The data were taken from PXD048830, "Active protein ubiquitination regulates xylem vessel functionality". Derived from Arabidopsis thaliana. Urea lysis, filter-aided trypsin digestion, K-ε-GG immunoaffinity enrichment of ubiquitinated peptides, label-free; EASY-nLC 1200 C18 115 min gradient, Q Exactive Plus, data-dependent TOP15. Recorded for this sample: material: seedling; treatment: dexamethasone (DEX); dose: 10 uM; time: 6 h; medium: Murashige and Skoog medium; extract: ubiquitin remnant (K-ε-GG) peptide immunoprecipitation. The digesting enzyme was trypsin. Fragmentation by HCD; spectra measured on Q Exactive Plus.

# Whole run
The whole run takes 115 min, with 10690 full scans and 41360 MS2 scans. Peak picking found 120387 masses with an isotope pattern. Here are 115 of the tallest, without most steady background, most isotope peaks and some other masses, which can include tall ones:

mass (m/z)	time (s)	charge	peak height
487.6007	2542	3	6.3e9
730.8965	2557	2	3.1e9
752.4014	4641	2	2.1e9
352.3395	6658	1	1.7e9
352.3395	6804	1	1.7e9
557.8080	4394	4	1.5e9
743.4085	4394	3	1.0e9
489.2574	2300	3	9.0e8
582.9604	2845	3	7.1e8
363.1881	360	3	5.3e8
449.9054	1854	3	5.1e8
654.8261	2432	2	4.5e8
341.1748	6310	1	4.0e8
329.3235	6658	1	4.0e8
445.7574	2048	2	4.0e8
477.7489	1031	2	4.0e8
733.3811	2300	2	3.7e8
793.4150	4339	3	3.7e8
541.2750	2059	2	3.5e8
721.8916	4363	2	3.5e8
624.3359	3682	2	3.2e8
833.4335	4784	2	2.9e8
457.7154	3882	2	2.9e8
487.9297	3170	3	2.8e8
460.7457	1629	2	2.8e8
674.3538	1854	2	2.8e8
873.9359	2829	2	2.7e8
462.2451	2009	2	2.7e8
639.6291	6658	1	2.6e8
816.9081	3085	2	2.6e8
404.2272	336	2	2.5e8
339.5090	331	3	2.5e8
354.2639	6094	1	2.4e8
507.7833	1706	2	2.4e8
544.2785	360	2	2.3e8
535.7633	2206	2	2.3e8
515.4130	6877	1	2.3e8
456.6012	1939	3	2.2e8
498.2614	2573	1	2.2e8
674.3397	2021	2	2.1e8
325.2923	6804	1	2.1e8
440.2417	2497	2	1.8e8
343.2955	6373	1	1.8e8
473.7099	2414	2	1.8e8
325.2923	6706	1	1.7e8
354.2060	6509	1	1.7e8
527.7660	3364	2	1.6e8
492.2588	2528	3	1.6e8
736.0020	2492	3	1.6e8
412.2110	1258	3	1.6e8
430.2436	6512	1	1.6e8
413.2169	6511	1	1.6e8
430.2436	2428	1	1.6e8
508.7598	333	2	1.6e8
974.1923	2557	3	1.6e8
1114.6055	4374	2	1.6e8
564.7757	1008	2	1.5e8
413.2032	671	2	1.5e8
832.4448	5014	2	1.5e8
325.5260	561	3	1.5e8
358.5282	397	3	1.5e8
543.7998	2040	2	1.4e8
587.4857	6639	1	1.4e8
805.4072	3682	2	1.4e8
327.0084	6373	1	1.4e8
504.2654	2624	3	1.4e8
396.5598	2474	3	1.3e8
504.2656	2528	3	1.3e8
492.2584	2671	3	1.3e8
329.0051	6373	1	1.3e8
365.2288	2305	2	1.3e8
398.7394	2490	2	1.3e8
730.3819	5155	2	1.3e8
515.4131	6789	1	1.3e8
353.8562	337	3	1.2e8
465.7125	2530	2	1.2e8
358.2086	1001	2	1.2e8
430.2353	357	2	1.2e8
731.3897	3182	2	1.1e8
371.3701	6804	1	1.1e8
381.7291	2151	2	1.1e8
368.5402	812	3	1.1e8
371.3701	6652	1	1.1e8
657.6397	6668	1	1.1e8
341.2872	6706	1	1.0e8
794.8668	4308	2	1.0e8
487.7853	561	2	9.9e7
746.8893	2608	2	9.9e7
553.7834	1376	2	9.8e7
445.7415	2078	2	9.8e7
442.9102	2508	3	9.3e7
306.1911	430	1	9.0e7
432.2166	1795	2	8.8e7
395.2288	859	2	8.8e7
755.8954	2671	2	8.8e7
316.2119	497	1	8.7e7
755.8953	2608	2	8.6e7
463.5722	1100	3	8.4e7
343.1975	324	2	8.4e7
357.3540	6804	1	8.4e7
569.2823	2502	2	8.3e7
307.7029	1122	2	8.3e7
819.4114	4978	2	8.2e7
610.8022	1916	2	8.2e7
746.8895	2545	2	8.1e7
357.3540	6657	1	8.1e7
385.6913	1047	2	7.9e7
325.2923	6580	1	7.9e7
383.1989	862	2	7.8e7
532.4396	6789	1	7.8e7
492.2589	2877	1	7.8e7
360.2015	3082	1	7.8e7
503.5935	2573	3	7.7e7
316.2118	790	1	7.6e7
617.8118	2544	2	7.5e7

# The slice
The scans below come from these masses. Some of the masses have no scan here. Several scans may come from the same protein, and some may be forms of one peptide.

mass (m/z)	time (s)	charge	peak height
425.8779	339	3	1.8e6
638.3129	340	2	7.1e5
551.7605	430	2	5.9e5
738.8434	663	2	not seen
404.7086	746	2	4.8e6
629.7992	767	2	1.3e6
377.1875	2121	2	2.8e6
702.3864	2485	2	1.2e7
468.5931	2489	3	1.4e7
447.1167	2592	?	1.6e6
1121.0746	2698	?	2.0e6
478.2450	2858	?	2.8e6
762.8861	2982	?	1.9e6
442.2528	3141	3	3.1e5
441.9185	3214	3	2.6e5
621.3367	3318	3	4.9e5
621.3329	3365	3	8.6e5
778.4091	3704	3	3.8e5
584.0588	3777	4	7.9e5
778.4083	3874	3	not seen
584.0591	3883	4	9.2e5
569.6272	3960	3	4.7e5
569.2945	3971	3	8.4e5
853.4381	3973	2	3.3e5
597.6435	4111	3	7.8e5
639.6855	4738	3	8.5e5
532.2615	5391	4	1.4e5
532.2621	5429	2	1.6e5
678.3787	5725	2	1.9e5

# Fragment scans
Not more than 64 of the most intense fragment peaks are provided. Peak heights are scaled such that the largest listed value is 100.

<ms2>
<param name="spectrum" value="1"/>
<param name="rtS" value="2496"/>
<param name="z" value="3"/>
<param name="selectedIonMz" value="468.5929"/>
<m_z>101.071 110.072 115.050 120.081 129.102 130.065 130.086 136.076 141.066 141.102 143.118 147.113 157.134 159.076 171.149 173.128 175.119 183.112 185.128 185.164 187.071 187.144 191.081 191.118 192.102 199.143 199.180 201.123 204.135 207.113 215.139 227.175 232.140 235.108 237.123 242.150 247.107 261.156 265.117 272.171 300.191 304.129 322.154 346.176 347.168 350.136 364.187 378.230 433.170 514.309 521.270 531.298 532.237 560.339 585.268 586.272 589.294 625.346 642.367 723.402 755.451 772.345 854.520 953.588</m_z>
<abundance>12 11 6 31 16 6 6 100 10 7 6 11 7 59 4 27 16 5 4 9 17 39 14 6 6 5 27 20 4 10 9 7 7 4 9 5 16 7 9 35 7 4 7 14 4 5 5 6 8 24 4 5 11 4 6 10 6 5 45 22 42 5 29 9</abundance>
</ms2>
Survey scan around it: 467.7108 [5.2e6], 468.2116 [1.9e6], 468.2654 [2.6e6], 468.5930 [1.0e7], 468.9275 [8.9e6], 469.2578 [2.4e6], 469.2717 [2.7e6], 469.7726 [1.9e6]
Sequence: DAYTVVIQK[GG]PR
Certainty: high, 99%
Source protein: Patellin-3 (PATL3, Q56Z59)
Fragment matches: 101.071 [immonium Q], 136.076 [immonium Y], 159.076 [a2], 171.149 [internal-VV-CO], 173.128 [internal-TV-CO], 175.119 [y1], 183.112 [internal-TV-H2O], 187.071 [b2], 199.143 [internal-VV], 201.123 [internal-TV], 207.113 [internal-AY-CO], 235.108 [internal-AY], 237.123 [internal-YT-CO], 242.150 [internal-IQ], 247.107 [internal-YT-H2O], 265.117 [internal-YT], 272.171 [y2], 300.191 [internal-TVV], 346.176 [internal-YTV-H2O], 350.136 [b3], 364.187 [internal-YTV], 378.230 [y5²⁺], 433.170 [b4-H2O], 514.309 [y3], 532.237 [b5-H2O], 625.346 [y4-NH3], 642.367 [y4], 755.451 [y5], 854.520 [y6], 953.588 [y7]

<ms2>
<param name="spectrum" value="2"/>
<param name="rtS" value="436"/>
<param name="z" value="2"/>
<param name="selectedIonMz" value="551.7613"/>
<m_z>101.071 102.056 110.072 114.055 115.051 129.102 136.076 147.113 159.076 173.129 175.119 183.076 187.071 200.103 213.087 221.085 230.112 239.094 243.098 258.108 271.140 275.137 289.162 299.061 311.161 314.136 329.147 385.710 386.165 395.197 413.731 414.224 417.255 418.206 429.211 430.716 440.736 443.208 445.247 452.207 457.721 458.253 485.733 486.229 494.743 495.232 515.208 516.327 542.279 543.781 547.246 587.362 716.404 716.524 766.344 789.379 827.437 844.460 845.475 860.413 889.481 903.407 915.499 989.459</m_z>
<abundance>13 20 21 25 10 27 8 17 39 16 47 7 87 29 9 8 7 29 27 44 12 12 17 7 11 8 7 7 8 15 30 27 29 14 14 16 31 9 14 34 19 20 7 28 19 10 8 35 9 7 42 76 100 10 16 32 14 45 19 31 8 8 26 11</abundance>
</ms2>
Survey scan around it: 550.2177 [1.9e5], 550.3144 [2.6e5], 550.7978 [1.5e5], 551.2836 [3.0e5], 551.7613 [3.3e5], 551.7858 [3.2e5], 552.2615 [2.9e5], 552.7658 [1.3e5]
Sequence: [Acetyl]-AEAK[GG]EENR
Certainty: high, 99%
Source protein: RNA-binding protein BRN1 (BRN1, Q8LFS6)
Fragment matches: 102.056 [immonium E], 114.055 [b1], 175.119 [y1], 243.098 [b2], 289.162 [y2], 314.136 [b3], 395.197 [y5²⁺], 418.206 [y3], 430.716 [y6²⁺], 486.229 [y7-H2O²⁺], 495.232 [y7²⁺], 547.246 [y4], 789.379 [y5], 860.413 [y6], 989.459 [y7]

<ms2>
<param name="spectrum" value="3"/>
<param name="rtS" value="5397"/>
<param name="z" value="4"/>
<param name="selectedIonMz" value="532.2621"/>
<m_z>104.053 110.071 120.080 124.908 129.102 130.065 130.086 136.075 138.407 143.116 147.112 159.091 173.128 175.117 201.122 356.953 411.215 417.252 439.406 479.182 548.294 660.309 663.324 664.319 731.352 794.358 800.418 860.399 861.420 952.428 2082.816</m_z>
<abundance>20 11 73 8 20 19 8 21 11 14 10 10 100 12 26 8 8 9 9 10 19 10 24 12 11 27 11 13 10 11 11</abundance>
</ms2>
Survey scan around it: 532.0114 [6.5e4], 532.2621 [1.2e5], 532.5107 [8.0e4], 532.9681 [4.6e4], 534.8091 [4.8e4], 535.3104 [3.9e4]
Sequence: SLLDHFFAELGTMDMK[GG]R with an M+1 precursor
Certainty: fairly high, 90%
Source protein: Phragmoplastin DRP1A (DRP1A, P42697)
Fragment matches: 104.053 [immonium M], 110.071 [immonium H], 120.080 [immonium F], 173.128 [a2], 175.117 [y1], 201.122 [b2], 411.215 [b4-H2O], 417.252 [y2], 548.294 [y3], 663.324 [y4], 794.358 [y5], 952.428 [y7]

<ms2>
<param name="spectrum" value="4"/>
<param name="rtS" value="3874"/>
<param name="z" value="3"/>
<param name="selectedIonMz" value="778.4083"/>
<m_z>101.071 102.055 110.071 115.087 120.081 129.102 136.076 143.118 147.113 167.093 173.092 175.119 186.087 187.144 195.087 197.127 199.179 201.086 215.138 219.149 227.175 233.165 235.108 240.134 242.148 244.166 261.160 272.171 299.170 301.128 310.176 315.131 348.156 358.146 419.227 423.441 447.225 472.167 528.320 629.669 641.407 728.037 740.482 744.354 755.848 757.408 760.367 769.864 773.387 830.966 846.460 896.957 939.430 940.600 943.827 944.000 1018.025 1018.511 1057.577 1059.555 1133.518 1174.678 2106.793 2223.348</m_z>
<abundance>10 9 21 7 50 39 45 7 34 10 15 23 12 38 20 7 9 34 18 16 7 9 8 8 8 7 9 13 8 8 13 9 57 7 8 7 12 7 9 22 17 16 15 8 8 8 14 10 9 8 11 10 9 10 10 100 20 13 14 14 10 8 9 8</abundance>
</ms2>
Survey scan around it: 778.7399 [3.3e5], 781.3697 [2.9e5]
Sequence: AEFVPEEK[GG]DAYTVVIQKPR
Certainty: high, 99%
Source protein: Patellin-3 (PATL3, Q56Z59)
Fragment matches: 101.071 [immonium Q], 102.055 [immonium E], 120.081 [immonium F], 136.076 [immonium Y], 173.092 [a2], 175.119 [y1], 197.127 [internal-VP], 201.086 [b2], 235.108 [internal-AY], 242.148 [internal-IQ], 272.171 [y2], 348.156 [b3], 419.227 [a4], 447.225 [b4], 528.320 [y4], 641.407 [y5], 740.482 [y6], 830.966 [y13²⁺], 940.600 [y8], 944.000 [y15²⁺], 1174.678 [y10]

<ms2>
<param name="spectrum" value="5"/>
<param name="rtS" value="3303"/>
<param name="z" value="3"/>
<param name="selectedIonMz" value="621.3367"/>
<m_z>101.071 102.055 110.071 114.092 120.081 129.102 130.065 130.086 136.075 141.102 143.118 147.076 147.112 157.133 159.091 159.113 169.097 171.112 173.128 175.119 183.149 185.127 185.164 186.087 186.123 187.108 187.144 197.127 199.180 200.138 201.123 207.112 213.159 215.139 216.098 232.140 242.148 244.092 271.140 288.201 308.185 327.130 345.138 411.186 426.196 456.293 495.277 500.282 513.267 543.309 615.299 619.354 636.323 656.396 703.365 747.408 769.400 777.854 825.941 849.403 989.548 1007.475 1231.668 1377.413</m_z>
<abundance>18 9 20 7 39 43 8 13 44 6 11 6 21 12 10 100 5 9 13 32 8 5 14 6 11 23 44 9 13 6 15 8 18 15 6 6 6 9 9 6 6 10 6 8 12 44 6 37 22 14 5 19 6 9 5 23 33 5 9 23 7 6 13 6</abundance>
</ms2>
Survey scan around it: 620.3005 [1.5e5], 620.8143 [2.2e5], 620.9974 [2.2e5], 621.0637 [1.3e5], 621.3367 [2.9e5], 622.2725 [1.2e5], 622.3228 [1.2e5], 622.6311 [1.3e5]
Sequence: SVNETVELK[GG]QYPALR with an M+1 precursor
Certainty: high, 98%
Source protein: Phragmoplastin DRP1A (DRP1A, P42697)
Fragment matches: 101.071 [immonium Q], 102.055 [immonium E], 136.075 [immonium Y], 159.113 [a2], 169.097 [b2-H2O], 175.119 [y1], 187.108 [b2], 288.201 [y2], 327.130 [internal-NET-H2O], 345.138 [internal-NET], 456.293 [y4], 495.277 [y7²⁺], 543.309 [y8-NH3²⁺], 619.354 [y5], 703.365 [b11²⁺], 747.408 [y6], 989.548 [y7], 1231.668 [y9]

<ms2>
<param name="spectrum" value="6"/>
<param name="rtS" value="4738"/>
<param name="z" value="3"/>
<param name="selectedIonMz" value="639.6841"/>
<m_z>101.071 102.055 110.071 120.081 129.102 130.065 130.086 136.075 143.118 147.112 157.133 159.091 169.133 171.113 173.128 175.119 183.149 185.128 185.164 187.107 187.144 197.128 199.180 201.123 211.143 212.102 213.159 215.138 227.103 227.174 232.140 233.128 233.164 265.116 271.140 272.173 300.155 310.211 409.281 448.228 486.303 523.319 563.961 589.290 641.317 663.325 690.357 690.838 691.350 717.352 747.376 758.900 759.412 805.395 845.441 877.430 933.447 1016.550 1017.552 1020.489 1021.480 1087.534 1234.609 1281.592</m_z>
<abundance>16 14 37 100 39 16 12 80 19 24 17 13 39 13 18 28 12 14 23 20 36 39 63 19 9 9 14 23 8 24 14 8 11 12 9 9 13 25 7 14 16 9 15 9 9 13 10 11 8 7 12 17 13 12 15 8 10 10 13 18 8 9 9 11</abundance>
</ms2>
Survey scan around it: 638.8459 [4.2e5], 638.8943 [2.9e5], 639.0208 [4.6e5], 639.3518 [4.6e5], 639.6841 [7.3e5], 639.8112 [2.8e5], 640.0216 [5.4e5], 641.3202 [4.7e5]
Sequence: ILPVIVNFSQDK[GG]SWR with an M+1 precursor
Certainty: high, 99%
Source protein: Serine/threonine-protein phosphatase 2A 65 kDa regulatory subunit A alpha isoform (PP2AA1, Q38845) (or a close relative)
Fragment matches: 101.071 [immonium Q], 120.081 [immonium F], 159.091 [immonium W], 175.119 [y1], 199.180 [a2], 227.174 [b2], 310.211 [internal-LPV], 409.281 [internal-PVIV], 448.228 [y3], 523.319 [internal-PVIVN], 563.961 [y13³⁺], 690.357 [y4], 690.838 [y10²⁺], 747.376 [y11²⁺], 805.395 [y5], 845.441 [y13²⁺], 933.447 [y6], 1020.489 [y7], 1281.592 [y9]

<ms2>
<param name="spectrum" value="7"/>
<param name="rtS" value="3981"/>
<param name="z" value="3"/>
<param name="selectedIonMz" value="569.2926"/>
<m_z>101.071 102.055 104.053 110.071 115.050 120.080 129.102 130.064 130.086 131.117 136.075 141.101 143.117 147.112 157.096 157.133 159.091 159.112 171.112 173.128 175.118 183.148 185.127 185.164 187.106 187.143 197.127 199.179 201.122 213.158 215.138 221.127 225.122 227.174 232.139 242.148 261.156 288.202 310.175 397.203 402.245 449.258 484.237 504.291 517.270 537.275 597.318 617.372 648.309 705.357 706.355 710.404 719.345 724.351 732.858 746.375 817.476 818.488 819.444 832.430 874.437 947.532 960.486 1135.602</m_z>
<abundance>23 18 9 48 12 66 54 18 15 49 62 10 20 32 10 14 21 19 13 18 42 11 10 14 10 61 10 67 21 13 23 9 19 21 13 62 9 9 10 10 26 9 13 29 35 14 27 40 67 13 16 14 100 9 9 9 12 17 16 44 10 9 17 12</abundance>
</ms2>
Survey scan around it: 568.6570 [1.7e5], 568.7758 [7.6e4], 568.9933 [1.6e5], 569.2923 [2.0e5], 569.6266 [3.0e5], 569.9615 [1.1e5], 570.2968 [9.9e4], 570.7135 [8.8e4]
Sequence: LQFDK[GG]QLAMDNIR
Certainty: high, 99%
Source protein: Phragmoplastin DRP1A (DRP1A, P42697)
Fragment matches: 101.071 [immonium Q], 104.053 [immonium M], 120.080 [immonium F], 175.118 [y1], 225.122 [b2-NH3], 242.148 [b2], 288.202 [y2], 402.245 [y3], 517.270 [y4], 648.309 [y5], 719.345 [y6], 724.351 [y11-NH3²⁺], 732.858 [y11²⁺], 746.375 [b5], 832.430 [y7], 874.437 [b6], 960.486 [y8]

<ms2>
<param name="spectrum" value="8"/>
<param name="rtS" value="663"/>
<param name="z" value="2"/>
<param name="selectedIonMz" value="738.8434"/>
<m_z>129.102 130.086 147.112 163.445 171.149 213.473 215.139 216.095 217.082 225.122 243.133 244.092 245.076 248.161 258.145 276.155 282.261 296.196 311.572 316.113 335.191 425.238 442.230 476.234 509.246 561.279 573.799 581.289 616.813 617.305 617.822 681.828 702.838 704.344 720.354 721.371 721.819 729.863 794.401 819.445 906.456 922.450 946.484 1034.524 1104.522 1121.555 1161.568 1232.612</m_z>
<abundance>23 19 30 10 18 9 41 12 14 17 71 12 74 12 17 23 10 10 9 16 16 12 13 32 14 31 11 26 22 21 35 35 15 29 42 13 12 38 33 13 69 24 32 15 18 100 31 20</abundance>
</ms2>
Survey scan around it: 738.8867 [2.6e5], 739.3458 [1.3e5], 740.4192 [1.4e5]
Sequence: DEASQK[GG]EVAEEK
Certainty: high, 99%
Source protein: Patellin-3 (PATL3, Q56Z59)
Fragment matches: 129.102 [y1-H2O], 130.086 [y1-NH3], 147.112 [y1], 217.082 [a2], 245.076 [b2], 258.145 [y2-H2O], 276.155 [y2], 316.113 [b3], 476.234 [y4], 581.289 [y9²⁺], 616.813 [y10²⁺], 704.344 [y6], 946.484 [y7], 1161.568 [y9], 1232.612 [y10]

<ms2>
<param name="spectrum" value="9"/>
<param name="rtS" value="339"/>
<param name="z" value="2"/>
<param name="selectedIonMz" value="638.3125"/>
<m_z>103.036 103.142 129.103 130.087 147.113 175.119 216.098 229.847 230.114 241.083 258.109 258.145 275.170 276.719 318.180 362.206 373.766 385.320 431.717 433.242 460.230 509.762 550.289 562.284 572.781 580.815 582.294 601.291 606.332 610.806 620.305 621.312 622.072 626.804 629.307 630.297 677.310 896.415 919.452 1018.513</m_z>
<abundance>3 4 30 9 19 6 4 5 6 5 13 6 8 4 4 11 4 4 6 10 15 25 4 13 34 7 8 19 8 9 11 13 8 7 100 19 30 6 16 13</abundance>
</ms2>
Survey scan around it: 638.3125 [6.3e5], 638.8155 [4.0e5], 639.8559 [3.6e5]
Sequence: QEVK[GG]DEASQK
Certainty: high, 99%
Source protein: Patellin-3 (PATL3, Q56Z59)
Fragment matches: 129.103 [y1-H2O], 130.087 [y1-NH3], 147.113 [y1], 216.098 [internal-SQ], 230.114 [a2], 241.083 [b2-NH3], 258.109 [b2], 258.145 [y2-NH3], 275.170 [y2], 362.206 [y3], 433.242 [y4], 460.230 [y7²⁺], 509.762 [y8²⁺], 562.284 [y5], 582.294 [b4-NH3], 629.307 [precursor-H2O²⁺], 677.310 [y6], 896.415 [b7-H2O], 919.452 [y7], 1018.513 [y8]

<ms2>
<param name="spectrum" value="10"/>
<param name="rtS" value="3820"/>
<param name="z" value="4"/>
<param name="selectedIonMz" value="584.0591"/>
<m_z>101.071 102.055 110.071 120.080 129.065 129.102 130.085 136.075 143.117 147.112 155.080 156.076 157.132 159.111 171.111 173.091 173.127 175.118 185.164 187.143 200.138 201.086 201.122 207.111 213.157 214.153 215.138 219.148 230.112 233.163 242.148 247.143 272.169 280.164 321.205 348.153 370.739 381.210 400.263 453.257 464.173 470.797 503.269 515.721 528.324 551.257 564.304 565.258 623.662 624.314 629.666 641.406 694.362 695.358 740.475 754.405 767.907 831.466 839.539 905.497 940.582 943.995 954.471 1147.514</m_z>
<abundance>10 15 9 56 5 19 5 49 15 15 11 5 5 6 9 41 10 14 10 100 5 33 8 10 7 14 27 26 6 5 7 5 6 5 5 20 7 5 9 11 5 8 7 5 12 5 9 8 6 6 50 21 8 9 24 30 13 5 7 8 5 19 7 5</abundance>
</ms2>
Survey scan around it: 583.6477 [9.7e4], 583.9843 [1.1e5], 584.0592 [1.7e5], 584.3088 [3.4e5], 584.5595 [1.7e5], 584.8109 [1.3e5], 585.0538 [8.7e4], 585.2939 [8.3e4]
Same neutral mass as scan 4, at another charge. Recurring here: scan 4's b3, y1, y2, y4, y5, y6, y8 and y15²⁺.
Sequence: AEFVPEEK[GG]DAYTVVIQKPR
Certainty: high, 99%
Source protein: Patellin-3 (PATL3, Q56Z59)
Fragment matches: 101.071 [immonium Q], 102.055 [immonium E], 120.080 [immonium F], 136.075 [immonium Y], 173.091 [a2], 173.127 [internal-TV-CO], 175.118 [y1], 185.164 [internal-VI-CO], 201.086 [b2], 201.122 [internal-TV], 213.157 [internal-VI], 214.153 [internal-IQ-CO], 219.148 [internal-FV-CO], 242.148 [internal-IQ], 247.143 [internal-FV], 272.169 [y2], 321.205 [y5²⁺], 348.153 [b3], 370.739 [y6²⁺], 400.263 [y3], 470.797 [y8²⁺], 528.324 [y4], 629.666 [y15³⁺], 641.406 [y5], 740.475 [y6], 839.539 [y7], 940.582 [y8], 943.995 [y15²⁺]

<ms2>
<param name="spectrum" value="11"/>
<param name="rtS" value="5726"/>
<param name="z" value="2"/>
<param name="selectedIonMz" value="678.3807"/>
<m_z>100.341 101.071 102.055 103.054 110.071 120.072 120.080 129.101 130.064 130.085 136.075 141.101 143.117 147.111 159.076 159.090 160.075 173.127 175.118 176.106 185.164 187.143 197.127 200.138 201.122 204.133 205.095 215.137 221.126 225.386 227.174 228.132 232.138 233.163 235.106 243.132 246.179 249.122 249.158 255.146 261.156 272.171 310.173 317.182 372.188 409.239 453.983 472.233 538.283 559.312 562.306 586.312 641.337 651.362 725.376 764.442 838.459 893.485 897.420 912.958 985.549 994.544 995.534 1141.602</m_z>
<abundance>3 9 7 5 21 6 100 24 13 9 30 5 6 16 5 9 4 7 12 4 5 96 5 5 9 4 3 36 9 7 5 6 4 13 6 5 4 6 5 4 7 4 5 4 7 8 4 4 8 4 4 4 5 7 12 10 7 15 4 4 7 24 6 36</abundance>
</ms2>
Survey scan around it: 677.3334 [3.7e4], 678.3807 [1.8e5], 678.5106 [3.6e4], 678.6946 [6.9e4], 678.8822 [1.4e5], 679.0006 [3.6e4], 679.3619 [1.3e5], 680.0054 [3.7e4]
Sequence: TLFTELLEYVK
Certainty: fairly high, 90%
Source protein: Probable beta-D-xylosidase 6 (BXL6, Q9LXA8)
Fragment matches: 102.055 [immonium E], 120.080 [immonium F], 129.101 [y1-H2O], 130.085 [y1-NH3], 136.075 [immonium Y], 147.111 [y1], 187.143 [a2], 197.127 [b2-H2O], 215.137 [b2], 221.126 [internal-FT-CO], 227.174 [internal-LL], 233.163 [internal-LF-CO], 243.132 [internal-EL], 246.179 [y2], 249.122 [internal-FT], 261.156 [internal-LF], 317.182 [y5-H2O²⁺], 409.239 [y3], 538.283 [y4], 562.306 [y9-H2O²⁺], 651.362 [y5], 764.442 [y6], 893.485 [y7], 994.544 [y8], 1141.602 [y9]

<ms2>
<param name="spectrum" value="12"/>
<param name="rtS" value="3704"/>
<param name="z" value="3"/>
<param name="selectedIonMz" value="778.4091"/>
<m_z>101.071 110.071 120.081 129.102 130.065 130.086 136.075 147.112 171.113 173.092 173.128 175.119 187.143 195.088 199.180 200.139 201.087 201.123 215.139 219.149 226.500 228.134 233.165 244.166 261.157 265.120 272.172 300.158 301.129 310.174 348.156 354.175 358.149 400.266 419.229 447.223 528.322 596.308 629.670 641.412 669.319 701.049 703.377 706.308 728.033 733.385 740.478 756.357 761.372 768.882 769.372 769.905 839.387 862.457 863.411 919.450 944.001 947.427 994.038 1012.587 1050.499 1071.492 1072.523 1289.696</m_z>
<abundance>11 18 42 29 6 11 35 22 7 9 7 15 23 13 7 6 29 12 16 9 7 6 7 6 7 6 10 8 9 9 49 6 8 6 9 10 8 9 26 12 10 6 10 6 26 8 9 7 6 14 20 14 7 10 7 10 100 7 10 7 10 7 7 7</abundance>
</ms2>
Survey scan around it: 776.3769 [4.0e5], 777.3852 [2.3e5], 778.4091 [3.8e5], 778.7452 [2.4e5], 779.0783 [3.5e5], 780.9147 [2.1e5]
Same neutral mass as scan 10, at another charge, but 2 min earlier. Shared peaks include that scan's b3, y1, y2, y3, y4, y5, y6 and y15²⁺.
Sequence: AEFVPEEK[GG]DAYTVVIQKPR
Certainty: high, 99%
Source protein: Patellin-3 (PATL3, Q56Z59)
Fragment matches: 101.071 [immonium Q], 120.081 [immonium F], 136.075 [immonium Y], 173.092 [a2], 175.119 [y1], 201.087 [b2], 272.172 [y2], 348.156 [b3], 400.266 [y3], 419.229 [a4], 447.223 [b4], 528.322 [y4], 641.412 [y5], 740.478 [y6], 944.001 [y15²⁺]

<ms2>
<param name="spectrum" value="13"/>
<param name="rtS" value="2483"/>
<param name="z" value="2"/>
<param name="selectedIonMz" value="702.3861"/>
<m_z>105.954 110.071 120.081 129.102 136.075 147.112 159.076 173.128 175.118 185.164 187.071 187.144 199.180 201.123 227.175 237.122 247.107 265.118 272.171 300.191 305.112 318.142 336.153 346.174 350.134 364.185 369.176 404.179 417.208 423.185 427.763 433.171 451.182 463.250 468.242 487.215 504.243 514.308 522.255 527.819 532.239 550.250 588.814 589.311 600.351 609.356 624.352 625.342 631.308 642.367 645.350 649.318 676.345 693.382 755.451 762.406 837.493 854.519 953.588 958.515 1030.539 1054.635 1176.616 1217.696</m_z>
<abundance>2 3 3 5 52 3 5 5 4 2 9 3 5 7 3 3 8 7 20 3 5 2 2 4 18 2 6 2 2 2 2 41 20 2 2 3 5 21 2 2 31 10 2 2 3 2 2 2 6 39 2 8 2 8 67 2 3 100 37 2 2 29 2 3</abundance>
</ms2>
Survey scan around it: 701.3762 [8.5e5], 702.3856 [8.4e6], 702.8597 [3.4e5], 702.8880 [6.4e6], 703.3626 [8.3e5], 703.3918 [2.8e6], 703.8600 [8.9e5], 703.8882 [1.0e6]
The same neutral mass as scan 1, at another charge and at about the same time. Shared peaks include that scan's b3, y1, y2, y3, y4, y5, y6 and y7.
Sequence: DAYTVVIQK[GG]PR
Certainty: high, 99%
Source protein: Patellin-3 (PATL3, Q56Z59)
Fragment matches: 136.075 [immonium Y], 159.076 [a2], 173.128 [internal-TV-CO], 175.118 [y1], 187.071 [b2], 201.123 [internal-TV], 237.122 [internal-YT-CO], 247.107 [internal-YT-H2O], 265.118 [internal-YT], 272.171 [y2], 300.191 [internal-TVV], 318.142 [internal-AYT-H2O], 336.153 [internal-AYT], 346.174 [internal-YTV-H2O], 350.134 [b3], 364.185 [internal-YTV], 423.185 [a4], 427.763 [y6²⁺], 433.171 [b4-H2O], 451.182 [b4], 514.308 [y3], 522.255 [a5], 527.819 [y8²⁺], 532.239 [b5-H2O], 550.250 [b5], 600.351 [y9-H2O²⁺], 609.356 [y9²⁺], 625.342 [y4-NH3], 631.308 [b6-H2O], 642.367 [y4], 649.318 [b6], 693.382 [precursor-H2O²⁺], 755.451 [y5], 762.406 [b7], 837.493 [y6-NH3], 854.519 [y6], 953.588 [y7], 1054.635 [y8], 1217.696 [y9]

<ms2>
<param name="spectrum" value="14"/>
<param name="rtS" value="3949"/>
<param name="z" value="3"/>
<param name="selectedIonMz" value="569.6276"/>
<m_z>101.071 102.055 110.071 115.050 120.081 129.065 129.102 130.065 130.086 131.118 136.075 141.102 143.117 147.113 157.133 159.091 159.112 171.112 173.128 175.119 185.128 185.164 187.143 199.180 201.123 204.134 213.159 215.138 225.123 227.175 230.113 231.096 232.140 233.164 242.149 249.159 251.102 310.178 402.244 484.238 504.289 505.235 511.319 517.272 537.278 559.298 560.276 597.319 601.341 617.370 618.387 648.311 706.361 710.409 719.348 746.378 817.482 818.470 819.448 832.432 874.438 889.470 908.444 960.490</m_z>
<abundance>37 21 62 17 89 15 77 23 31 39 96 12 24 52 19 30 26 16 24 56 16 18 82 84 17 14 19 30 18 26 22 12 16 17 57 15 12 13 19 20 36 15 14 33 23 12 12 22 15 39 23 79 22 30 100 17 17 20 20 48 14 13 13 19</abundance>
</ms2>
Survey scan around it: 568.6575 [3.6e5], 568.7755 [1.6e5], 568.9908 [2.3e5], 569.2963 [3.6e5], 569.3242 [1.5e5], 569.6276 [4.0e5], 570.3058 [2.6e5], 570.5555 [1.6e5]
Sequence: LQFDK[GG]QLAMDNIR with an M+1 precursor
Certainty: high, 99%
Source protein: Phragmoplastin DRP1A (DRP1A, P42697)
Fragment matches: 101.071 [immonium Q], 120.081 [immonium F], 175.119 [y1], 225.123 [b2-NH3], 242.149 [b2], 402.244 [y3], 517.272 [y4], 648.311 [y5], 719.348 [y6], 746.378 [b5], 832.432 [y7], 874.438 [b6], 960.490 [y8]

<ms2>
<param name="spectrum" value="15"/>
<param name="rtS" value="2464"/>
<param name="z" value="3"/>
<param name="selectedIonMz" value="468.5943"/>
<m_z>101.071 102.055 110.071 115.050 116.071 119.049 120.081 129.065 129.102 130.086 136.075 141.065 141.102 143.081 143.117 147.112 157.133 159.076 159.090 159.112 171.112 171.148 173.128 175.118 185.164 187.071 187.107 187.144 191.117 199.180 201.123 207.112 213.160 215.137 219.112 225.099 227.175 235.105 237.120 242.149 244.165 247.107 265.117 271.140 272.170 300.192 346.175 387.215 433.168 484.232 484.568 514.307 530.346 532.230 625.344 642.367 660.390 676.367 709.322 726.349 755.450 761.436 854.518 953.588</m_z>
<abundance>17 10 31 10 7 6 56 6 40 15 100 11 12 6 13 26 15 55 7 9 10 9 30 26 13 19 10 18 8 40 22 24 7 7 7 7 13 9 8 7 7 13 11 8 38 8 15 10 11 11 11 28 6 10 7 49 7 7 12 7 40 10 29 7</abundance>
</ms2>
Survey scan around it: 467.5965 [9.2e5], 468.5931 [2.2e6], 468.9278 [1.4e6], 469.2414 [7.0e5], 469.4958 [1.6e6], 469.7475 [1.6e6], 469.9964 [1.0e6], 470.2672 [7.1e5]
The same neutral mass as scan 13, in a different charge state and at about the same time. Shared peaks include scan 13's b2, y1, y2, y3, y4, y5, y6 and y7.
Sequence: DAYTVVIQK[GG]PR
Certainty: high, 99%
Source protein: Patellin-3 (PATL3, Q56Z59)
Fragment matches: 101.071 [immonium Q], 136.075 [immonium Y], 159.076 [a2], 175.118 [y1], 187.071 [b2], 272.170 [y2], 300.192 [internal-TVV], 433.168 [b4-H2O], 514.307 [y3], 625.344 [y4-NH3], 642.367 [y4], 755.450 [y5], 854.518 [y6], 953.588 [y7]

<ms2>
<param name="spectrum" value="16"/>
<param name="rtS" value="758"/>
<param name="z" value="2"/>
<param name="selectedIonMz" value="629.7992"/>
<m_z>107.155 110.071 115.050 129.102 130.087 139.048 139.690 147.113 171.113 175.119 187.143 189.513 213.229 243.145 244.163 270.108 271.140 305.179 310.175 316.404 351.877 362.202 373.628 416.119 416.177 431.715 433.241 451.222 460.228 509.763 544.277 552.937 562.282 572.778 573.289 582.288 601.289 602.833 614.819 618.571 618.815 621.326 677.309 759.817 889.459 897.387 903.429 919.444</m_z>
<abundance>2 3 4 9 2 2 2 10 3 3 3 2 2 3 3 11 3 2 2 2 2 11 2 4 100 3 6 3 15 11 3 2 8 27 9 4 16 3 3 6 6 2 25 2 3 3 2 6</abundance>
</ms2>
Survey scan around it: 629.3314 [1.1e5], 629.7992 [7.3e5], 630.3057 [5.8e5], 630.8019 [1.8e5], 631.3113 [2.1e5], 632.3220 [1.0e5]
Compared with scan 9, this peptide measures about 17.03 Da lighter. Recurring here: scan 9's y1, y3, y4, y5, y6, y7, y7²⁺ and y8²⁺.
Sequence: [Gln->pyro-Glu]-QEVK[GG]DEASQK
Certainty: high, 99%
Source protein: Patellin-3 (PATL3, Q56Z59)
Fragment matches: 129.102 [y1-H2O], 130.087 [y1-NH3], 147.113 [y1], 362.202 [y3], 416.177 [internal-EASQ], 433.241 [y4], 451.222 [y7-H2O²⁺], 460.228 [y7²⁺], 509.763 [y8²⁺], 544.277 [y5-H2O], 562.282 [y5], 582.288 [b4], 677.309 [y6], 897.387 [b7], 919.444 [y7]

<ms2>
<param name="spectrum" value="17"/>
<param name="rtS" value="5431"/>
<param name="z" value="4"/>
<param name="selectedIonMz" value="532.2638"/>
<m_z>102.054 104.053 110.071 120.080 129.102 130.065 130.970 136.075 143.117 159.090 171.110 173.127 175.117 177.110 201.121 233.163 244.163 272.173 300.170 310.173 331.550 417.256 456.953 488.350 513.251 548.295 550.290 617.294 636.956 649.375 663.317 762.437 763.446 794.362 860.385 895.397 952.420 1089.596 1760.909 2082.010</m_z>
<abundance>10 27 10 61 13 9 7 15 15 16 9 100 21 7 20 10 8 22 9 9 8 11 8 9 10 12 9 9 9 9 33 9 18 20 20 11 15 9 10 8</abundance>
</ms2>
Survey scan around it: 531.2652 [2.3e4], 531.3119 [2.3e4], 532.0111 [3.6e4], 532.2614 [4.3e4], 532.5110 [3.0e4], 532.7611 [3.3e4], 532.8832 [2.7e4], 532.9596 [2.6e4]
Sequence: SLLDHFFAELGTMDMK[GG]R with an M+1 precursor
Certainty: high, 99%
Source protein: Phragmoplastin DRP1A (DRP1A, P42697)
Fragment matches: 102.054 [immonium E], 104.053 [immonium M], 110.071 [immonium H], 120.080 [immonium F], 143.117 [internal-LG-CO], 171.110 [internal-LG], 173.127 [a2], 175.117 [y1], 201.121 [b2], 417.256 [y2], 548.295 [y3], 663.317 [y4], 794.362 [y5], 895.397 [y6], 952.420 [y7]

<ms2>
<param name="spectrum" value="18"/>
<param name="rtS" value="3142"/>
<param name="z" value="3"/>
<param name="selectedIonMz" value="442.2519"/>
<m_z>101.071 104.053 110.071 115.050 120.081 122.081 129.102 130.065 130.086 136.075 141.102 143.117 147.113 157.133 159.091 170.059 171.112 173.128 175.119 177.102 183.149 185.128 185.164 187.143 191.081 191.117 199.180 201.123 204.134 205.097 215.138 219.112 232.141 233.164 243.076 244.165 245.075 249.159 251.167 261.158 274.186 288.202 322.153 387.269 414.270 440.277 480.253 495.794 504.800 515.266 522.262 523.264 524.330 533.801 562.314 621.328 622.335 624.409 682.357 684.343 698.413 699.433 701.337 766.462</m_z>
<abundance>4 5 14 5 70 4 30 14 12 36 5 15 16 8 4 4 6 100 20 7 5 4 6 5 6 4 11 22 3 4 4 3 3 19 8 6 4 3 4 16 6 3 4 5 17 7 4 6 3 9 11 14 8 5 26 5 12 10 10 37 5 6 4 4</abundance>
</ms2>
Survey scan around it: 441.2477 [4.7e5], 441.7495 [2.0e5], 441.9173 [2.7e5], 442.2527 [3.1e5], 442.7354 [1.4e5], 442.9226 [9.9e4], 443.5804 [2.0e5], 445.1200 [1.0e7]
Sequence: SLDELK[GG]HLVR with an M+1 precursor
Certainty: high, 99%
Source protein: Patellin-3 (PATL3, Q56Z59)
Fragment matches: 110.071 [immonium H], 173.128 [a2], 175.119 [y1], 201.123 [b2], 274.186 [y2], 387.269 [y3], 440.277 [y6²⁺], 495.794 [y7-H2O²⁺], 504.800 [y7²⁺], 524.330 [y4], 562.314 [y8²⁺], 766.462 [y5]

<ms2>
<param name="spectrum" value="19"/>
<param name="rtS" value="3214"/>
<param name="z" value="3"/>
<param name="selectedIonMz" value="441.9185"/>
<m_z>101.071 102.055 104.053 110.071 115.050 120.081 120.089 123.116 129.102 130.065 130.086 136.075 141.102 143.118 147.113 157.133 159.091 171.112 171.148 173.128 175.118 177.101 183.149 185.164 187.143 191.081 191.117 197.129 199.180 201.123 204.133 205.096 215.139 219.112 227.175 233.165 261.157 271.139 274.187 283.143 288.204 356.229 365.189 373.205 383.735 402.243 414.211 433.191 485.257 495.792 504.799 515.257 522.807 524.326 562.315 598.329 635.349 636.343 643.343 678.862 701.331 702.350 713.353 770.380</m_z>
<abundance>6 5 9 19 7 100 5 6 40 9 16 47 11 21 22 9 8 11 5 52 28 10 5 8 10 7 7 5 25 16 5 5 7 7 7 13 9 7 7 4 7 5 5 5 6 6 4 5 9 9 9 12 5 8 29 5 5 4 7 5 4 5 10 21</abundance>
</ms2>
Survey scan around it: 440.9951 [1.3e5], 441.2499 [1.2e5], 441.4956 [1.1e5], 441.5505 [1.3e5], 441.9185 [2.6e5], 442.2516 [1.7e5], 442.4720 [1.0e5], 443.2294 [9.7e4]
Sequence: SLDELK[GG]HLVR
Certainty: high, 99%
Source protein: Patellin-3 (PATL3, Q56Z59)
Fragment matches: 102.055 [immonium E], 110.071 [immonium H], 173.128 [a2], 175.118 [y1], 201.123 [b2], 274.187 [y2], 383.735 [y5²⁺], 495.792 [y7-H2O²⁺], 504.799 [y7²⁺], 524.326 [y4], 562.315 [y8²⁺]

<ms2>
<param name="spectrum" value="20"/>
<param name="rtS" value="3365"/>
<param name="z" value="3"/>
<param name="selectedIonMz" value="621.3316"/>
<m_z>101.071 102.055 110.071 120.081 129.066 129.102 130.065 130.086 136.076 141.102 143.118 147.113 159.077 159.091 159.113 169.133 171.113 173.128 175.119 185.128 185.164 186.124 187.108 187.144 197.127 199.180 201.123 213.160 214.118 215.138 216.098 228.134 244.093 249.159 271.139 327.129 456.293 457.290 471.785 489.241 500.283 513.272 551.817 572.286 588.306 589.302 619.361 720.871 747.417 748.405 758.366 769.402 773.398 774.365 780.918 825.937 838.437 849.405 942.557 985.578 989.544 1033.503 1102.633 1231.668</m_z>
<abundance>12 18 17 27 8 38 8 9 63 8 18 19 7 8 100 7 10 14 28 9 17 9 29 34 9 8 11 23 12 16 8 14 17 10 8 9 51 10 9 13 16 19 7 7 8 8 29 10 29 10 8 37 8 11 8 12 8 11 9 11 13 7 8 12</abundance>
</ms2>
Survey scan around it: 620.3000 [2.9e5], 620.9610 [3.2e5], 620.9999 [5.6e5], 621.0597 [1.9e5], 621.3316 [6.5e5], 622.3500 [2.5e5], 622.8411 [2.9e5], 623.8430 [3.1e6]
Sequence: SVNETVELK[GG]QYPALR with an M+1 precursor
Certainty: fairly high, 90%
Alternatives: SVN[Deamidated]ETVELK[GG]QYPALR (very low, 5%)
The 1 Da shift has two readings: isotope or deamidation.
Source protein: Phragmoplastin DRP1A (DRP1A, P42697)
Fragment matches, taking the likeliest candidate: 101.071 [immonium Q], 102.055 [immonium E], 136.076 [immonium Y], 159.113 [a2], 175.119 [y1], 187.108 [b2], 456.293 [y4], 551.817 [y8²⁺], 619.361 [y5], 747.417 [y6], 780.918 [y12²⁺], 989.544 [y7], 1102.633 [y8], 1231.668 [y9]

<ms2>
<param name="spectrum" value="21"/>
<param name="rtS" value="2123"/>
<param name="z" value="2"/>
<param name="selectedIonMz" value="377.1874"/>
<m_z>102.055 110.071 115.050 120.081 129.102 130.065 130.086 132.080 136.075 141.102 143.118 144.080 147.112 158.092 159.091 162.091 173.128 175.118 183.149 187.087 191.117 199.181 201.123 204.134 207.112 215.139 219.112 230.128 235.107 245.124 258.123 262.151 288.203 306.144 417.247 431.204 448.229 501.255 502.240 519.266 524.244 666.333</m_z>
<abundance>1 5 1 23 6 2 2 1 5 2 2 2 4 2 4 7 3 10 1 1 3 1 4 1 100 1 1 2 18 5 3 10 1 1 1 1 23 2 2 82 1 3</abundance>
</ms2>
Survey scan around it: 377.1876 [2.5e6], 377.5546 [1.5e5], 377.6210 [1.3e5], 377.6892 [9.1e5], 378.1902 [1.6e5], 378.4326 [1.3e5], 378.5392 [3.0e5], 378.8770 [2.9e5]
Sequence: none found

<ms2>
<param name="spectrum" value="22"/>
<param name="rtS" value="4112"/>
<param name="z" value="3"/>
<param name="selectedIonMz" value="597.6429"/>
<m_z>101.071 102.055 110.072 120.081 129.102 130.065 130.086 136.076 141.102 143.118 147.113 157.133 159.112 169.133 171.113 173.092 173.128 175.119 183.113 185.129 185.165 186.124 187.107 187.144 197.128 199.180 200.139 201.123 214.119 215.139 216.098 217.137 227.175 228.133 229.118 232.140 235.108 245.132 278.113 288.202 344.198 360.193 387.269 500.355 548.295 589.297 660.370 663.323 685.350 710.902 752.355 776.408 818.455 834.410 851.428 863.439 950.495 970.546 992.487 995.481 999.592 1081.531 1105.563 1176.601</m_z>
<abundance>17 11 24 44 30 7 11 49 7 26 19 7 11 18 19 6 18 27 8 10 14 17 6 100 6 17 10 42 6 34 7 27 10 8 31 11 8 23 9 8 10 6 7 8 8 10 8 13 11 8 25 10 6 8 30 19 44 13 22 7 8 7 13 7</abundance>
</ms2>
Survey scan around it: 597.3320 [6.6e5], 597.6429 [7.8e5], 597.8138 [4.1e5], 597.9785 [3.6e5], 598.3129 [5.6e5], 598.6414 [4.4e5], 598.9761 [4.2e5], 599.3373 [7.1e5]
Sequence: VEVTNAAIESLDK[GG]MR with an M+1 precursor
Certainty: high, 99%
Source protein: Phragmoplastin DRP1A (DRP1A, P42697)
Fragment matches: 102.055 [immonium E], 175.119 [y1], 201.123 [a2], 229.118 [b2], 548.295 [y3], 663.323 [y4], 685.350 [b7], 776.408 [y5], 863.439 [y6], 992.487 [y7], 1105.563 [y8], 1176.601 [y9]

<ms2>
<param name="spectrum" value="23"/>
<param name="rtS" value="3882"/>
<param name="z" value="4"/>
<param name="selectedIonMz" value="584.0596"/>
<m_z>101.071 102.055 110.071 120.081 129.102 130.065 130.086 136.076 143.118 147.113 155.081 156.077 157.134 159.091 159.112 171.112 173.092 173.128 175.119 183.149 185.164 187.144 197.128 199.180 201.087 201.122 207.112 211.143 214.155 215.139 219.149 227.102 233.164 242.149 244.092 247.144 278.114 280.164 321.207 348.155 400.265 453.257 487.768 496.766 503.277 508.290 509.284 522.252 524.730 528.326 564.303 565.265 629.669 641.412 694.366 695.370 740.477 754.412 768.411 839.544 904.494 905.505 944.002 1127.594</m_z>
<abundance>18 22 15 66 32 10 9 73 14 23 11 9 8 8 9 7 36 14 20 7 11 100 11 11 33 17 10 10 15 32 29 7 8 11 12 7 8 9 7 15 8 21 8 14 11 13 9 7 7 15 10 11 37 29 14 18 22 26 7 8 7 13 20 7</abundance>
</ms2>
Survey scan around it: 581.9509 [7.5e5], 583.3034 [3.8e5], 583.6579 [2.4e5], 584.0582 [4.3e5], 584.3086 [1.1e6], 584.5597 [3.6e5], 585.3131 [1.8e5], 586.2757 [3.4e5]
Same precursor as scan 10. Shared peaks include that scan's y3, y4, y5, y5²⁺, y6, y7, y15²⁺ and y15³⁺.
Sequence: AEFVPEEK[GG]DAYTVVIQKPR
Certainty: high, 99%
Source protein: Patellin-3 (PATL3, Q56Z59)
Fragment matches: 101.071 [immonium Q], 102.055 [immonium E], 120.081 [immonium F], 136.076 [immonium Y], 173.092 [a2], 175.119 [y1], 201.087 [b2], 321.207 [y5²⁺], 348.155 [b3], 400.265 [y3], 528.326 [y4], 629.669 [y15³⁺], 641.412 [y5], 740.477 [y6], 839.544 [y7], 944.002 [y15²⁺]

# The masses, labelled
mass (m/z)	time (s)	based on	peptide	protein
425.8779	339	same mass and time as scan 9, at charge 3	QEVK[GG]DEASQK	PATL3
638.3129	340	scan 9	QEVK[GG]DEASQK	PATL3
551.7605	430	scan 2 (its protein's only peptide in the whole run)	[Acetyl]-AEAK[GG]EENR	BRN1 (rests on one peptide)
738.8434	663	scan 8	DEASQK[GG]EVAEEK	PATL3
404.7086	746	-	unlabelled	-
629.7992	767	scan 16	[Gln->pyro-Glu]-QEVK[GG]DEASQK	PATL3
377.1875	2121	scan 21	unlabelled	-
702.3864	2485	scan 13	DAYTVVIQK[GG]PR	PATL3
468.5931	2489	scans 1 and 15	DAYTVVIQK[GG]PR	PATL3
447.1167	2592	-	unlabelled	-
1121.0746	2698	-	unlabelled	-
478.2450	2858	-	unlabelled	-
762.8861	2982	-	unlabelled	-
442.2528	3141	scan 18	SLDELK[GG]HLVR with an M+1 precursor	PATL3
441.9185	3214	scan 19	SLDELK[GG]HLVR	PATL3
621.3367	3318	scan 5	SVNETVELK[GG]QYPALR with an M+1 precursor	DRP1A
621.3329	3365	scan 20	SVNETVELK[GG]QYPALR with an M+1 precursor	DRP1A
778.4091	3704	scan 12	AEFVPEEK[GG]DAYTVVIQKPR	PATL3
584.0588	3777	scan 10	AEFVPEEK[GG]DAYTVVIQKPR	PATL3
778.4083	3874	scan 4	AEFVPEEK[GG]DAYTVVIQKPR	PATL3
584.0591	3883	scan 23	AEFVPEEK[GG]DAYTVVIQKPR	PATL3
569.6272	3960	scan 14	LQFDK[GG]QLAMDNIR with an M+1 precursor	DRP1A
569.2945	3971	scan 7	LQFDK[GG]QLAMDNIR	DRP1A
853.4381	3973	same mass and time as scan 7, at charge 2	LQFDK[GG]QLAMDNIR	DRP1A
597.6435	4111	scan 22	VEVTNAAIESLDK[GG]MR with an M+1 precursor	DRP1A
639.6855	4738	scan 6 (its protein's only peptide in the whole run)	ILPVIVNFSQDK[GG]SWR with an M+1 precursor	PP2AA1 (or a close relative) (rests on one peptide)
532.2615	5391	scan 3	SLLDHFFAELGTMDMK[GG]R with an M+1 precursor	DRP1A
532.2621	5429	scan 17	SLLDHFFAELGTMDMK[GG]R with an M+1 precursor	DRP1A
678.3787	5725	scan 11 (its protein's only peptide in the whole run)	TLFTELLEYVK	BXL6 (rests on one peptide)

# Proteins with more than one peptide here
- Scans 1, 4, 8, 9, 10, 12, 13, 15, 16, 18, 19 and 23: 5 peptides of Patellin-3 (PATL3, Q56Z59). These scans cover residues 83-98, 126-135 and 427-445 of its 490 residues.
- Scans 3, 5, 7, 14, 17, 20 and 22: 4 peptides of Phragmoplastin DRP1A (DRP1A, P42697). These scans cover residues 375-387, 440-469 and 555-571 of its 610 residues.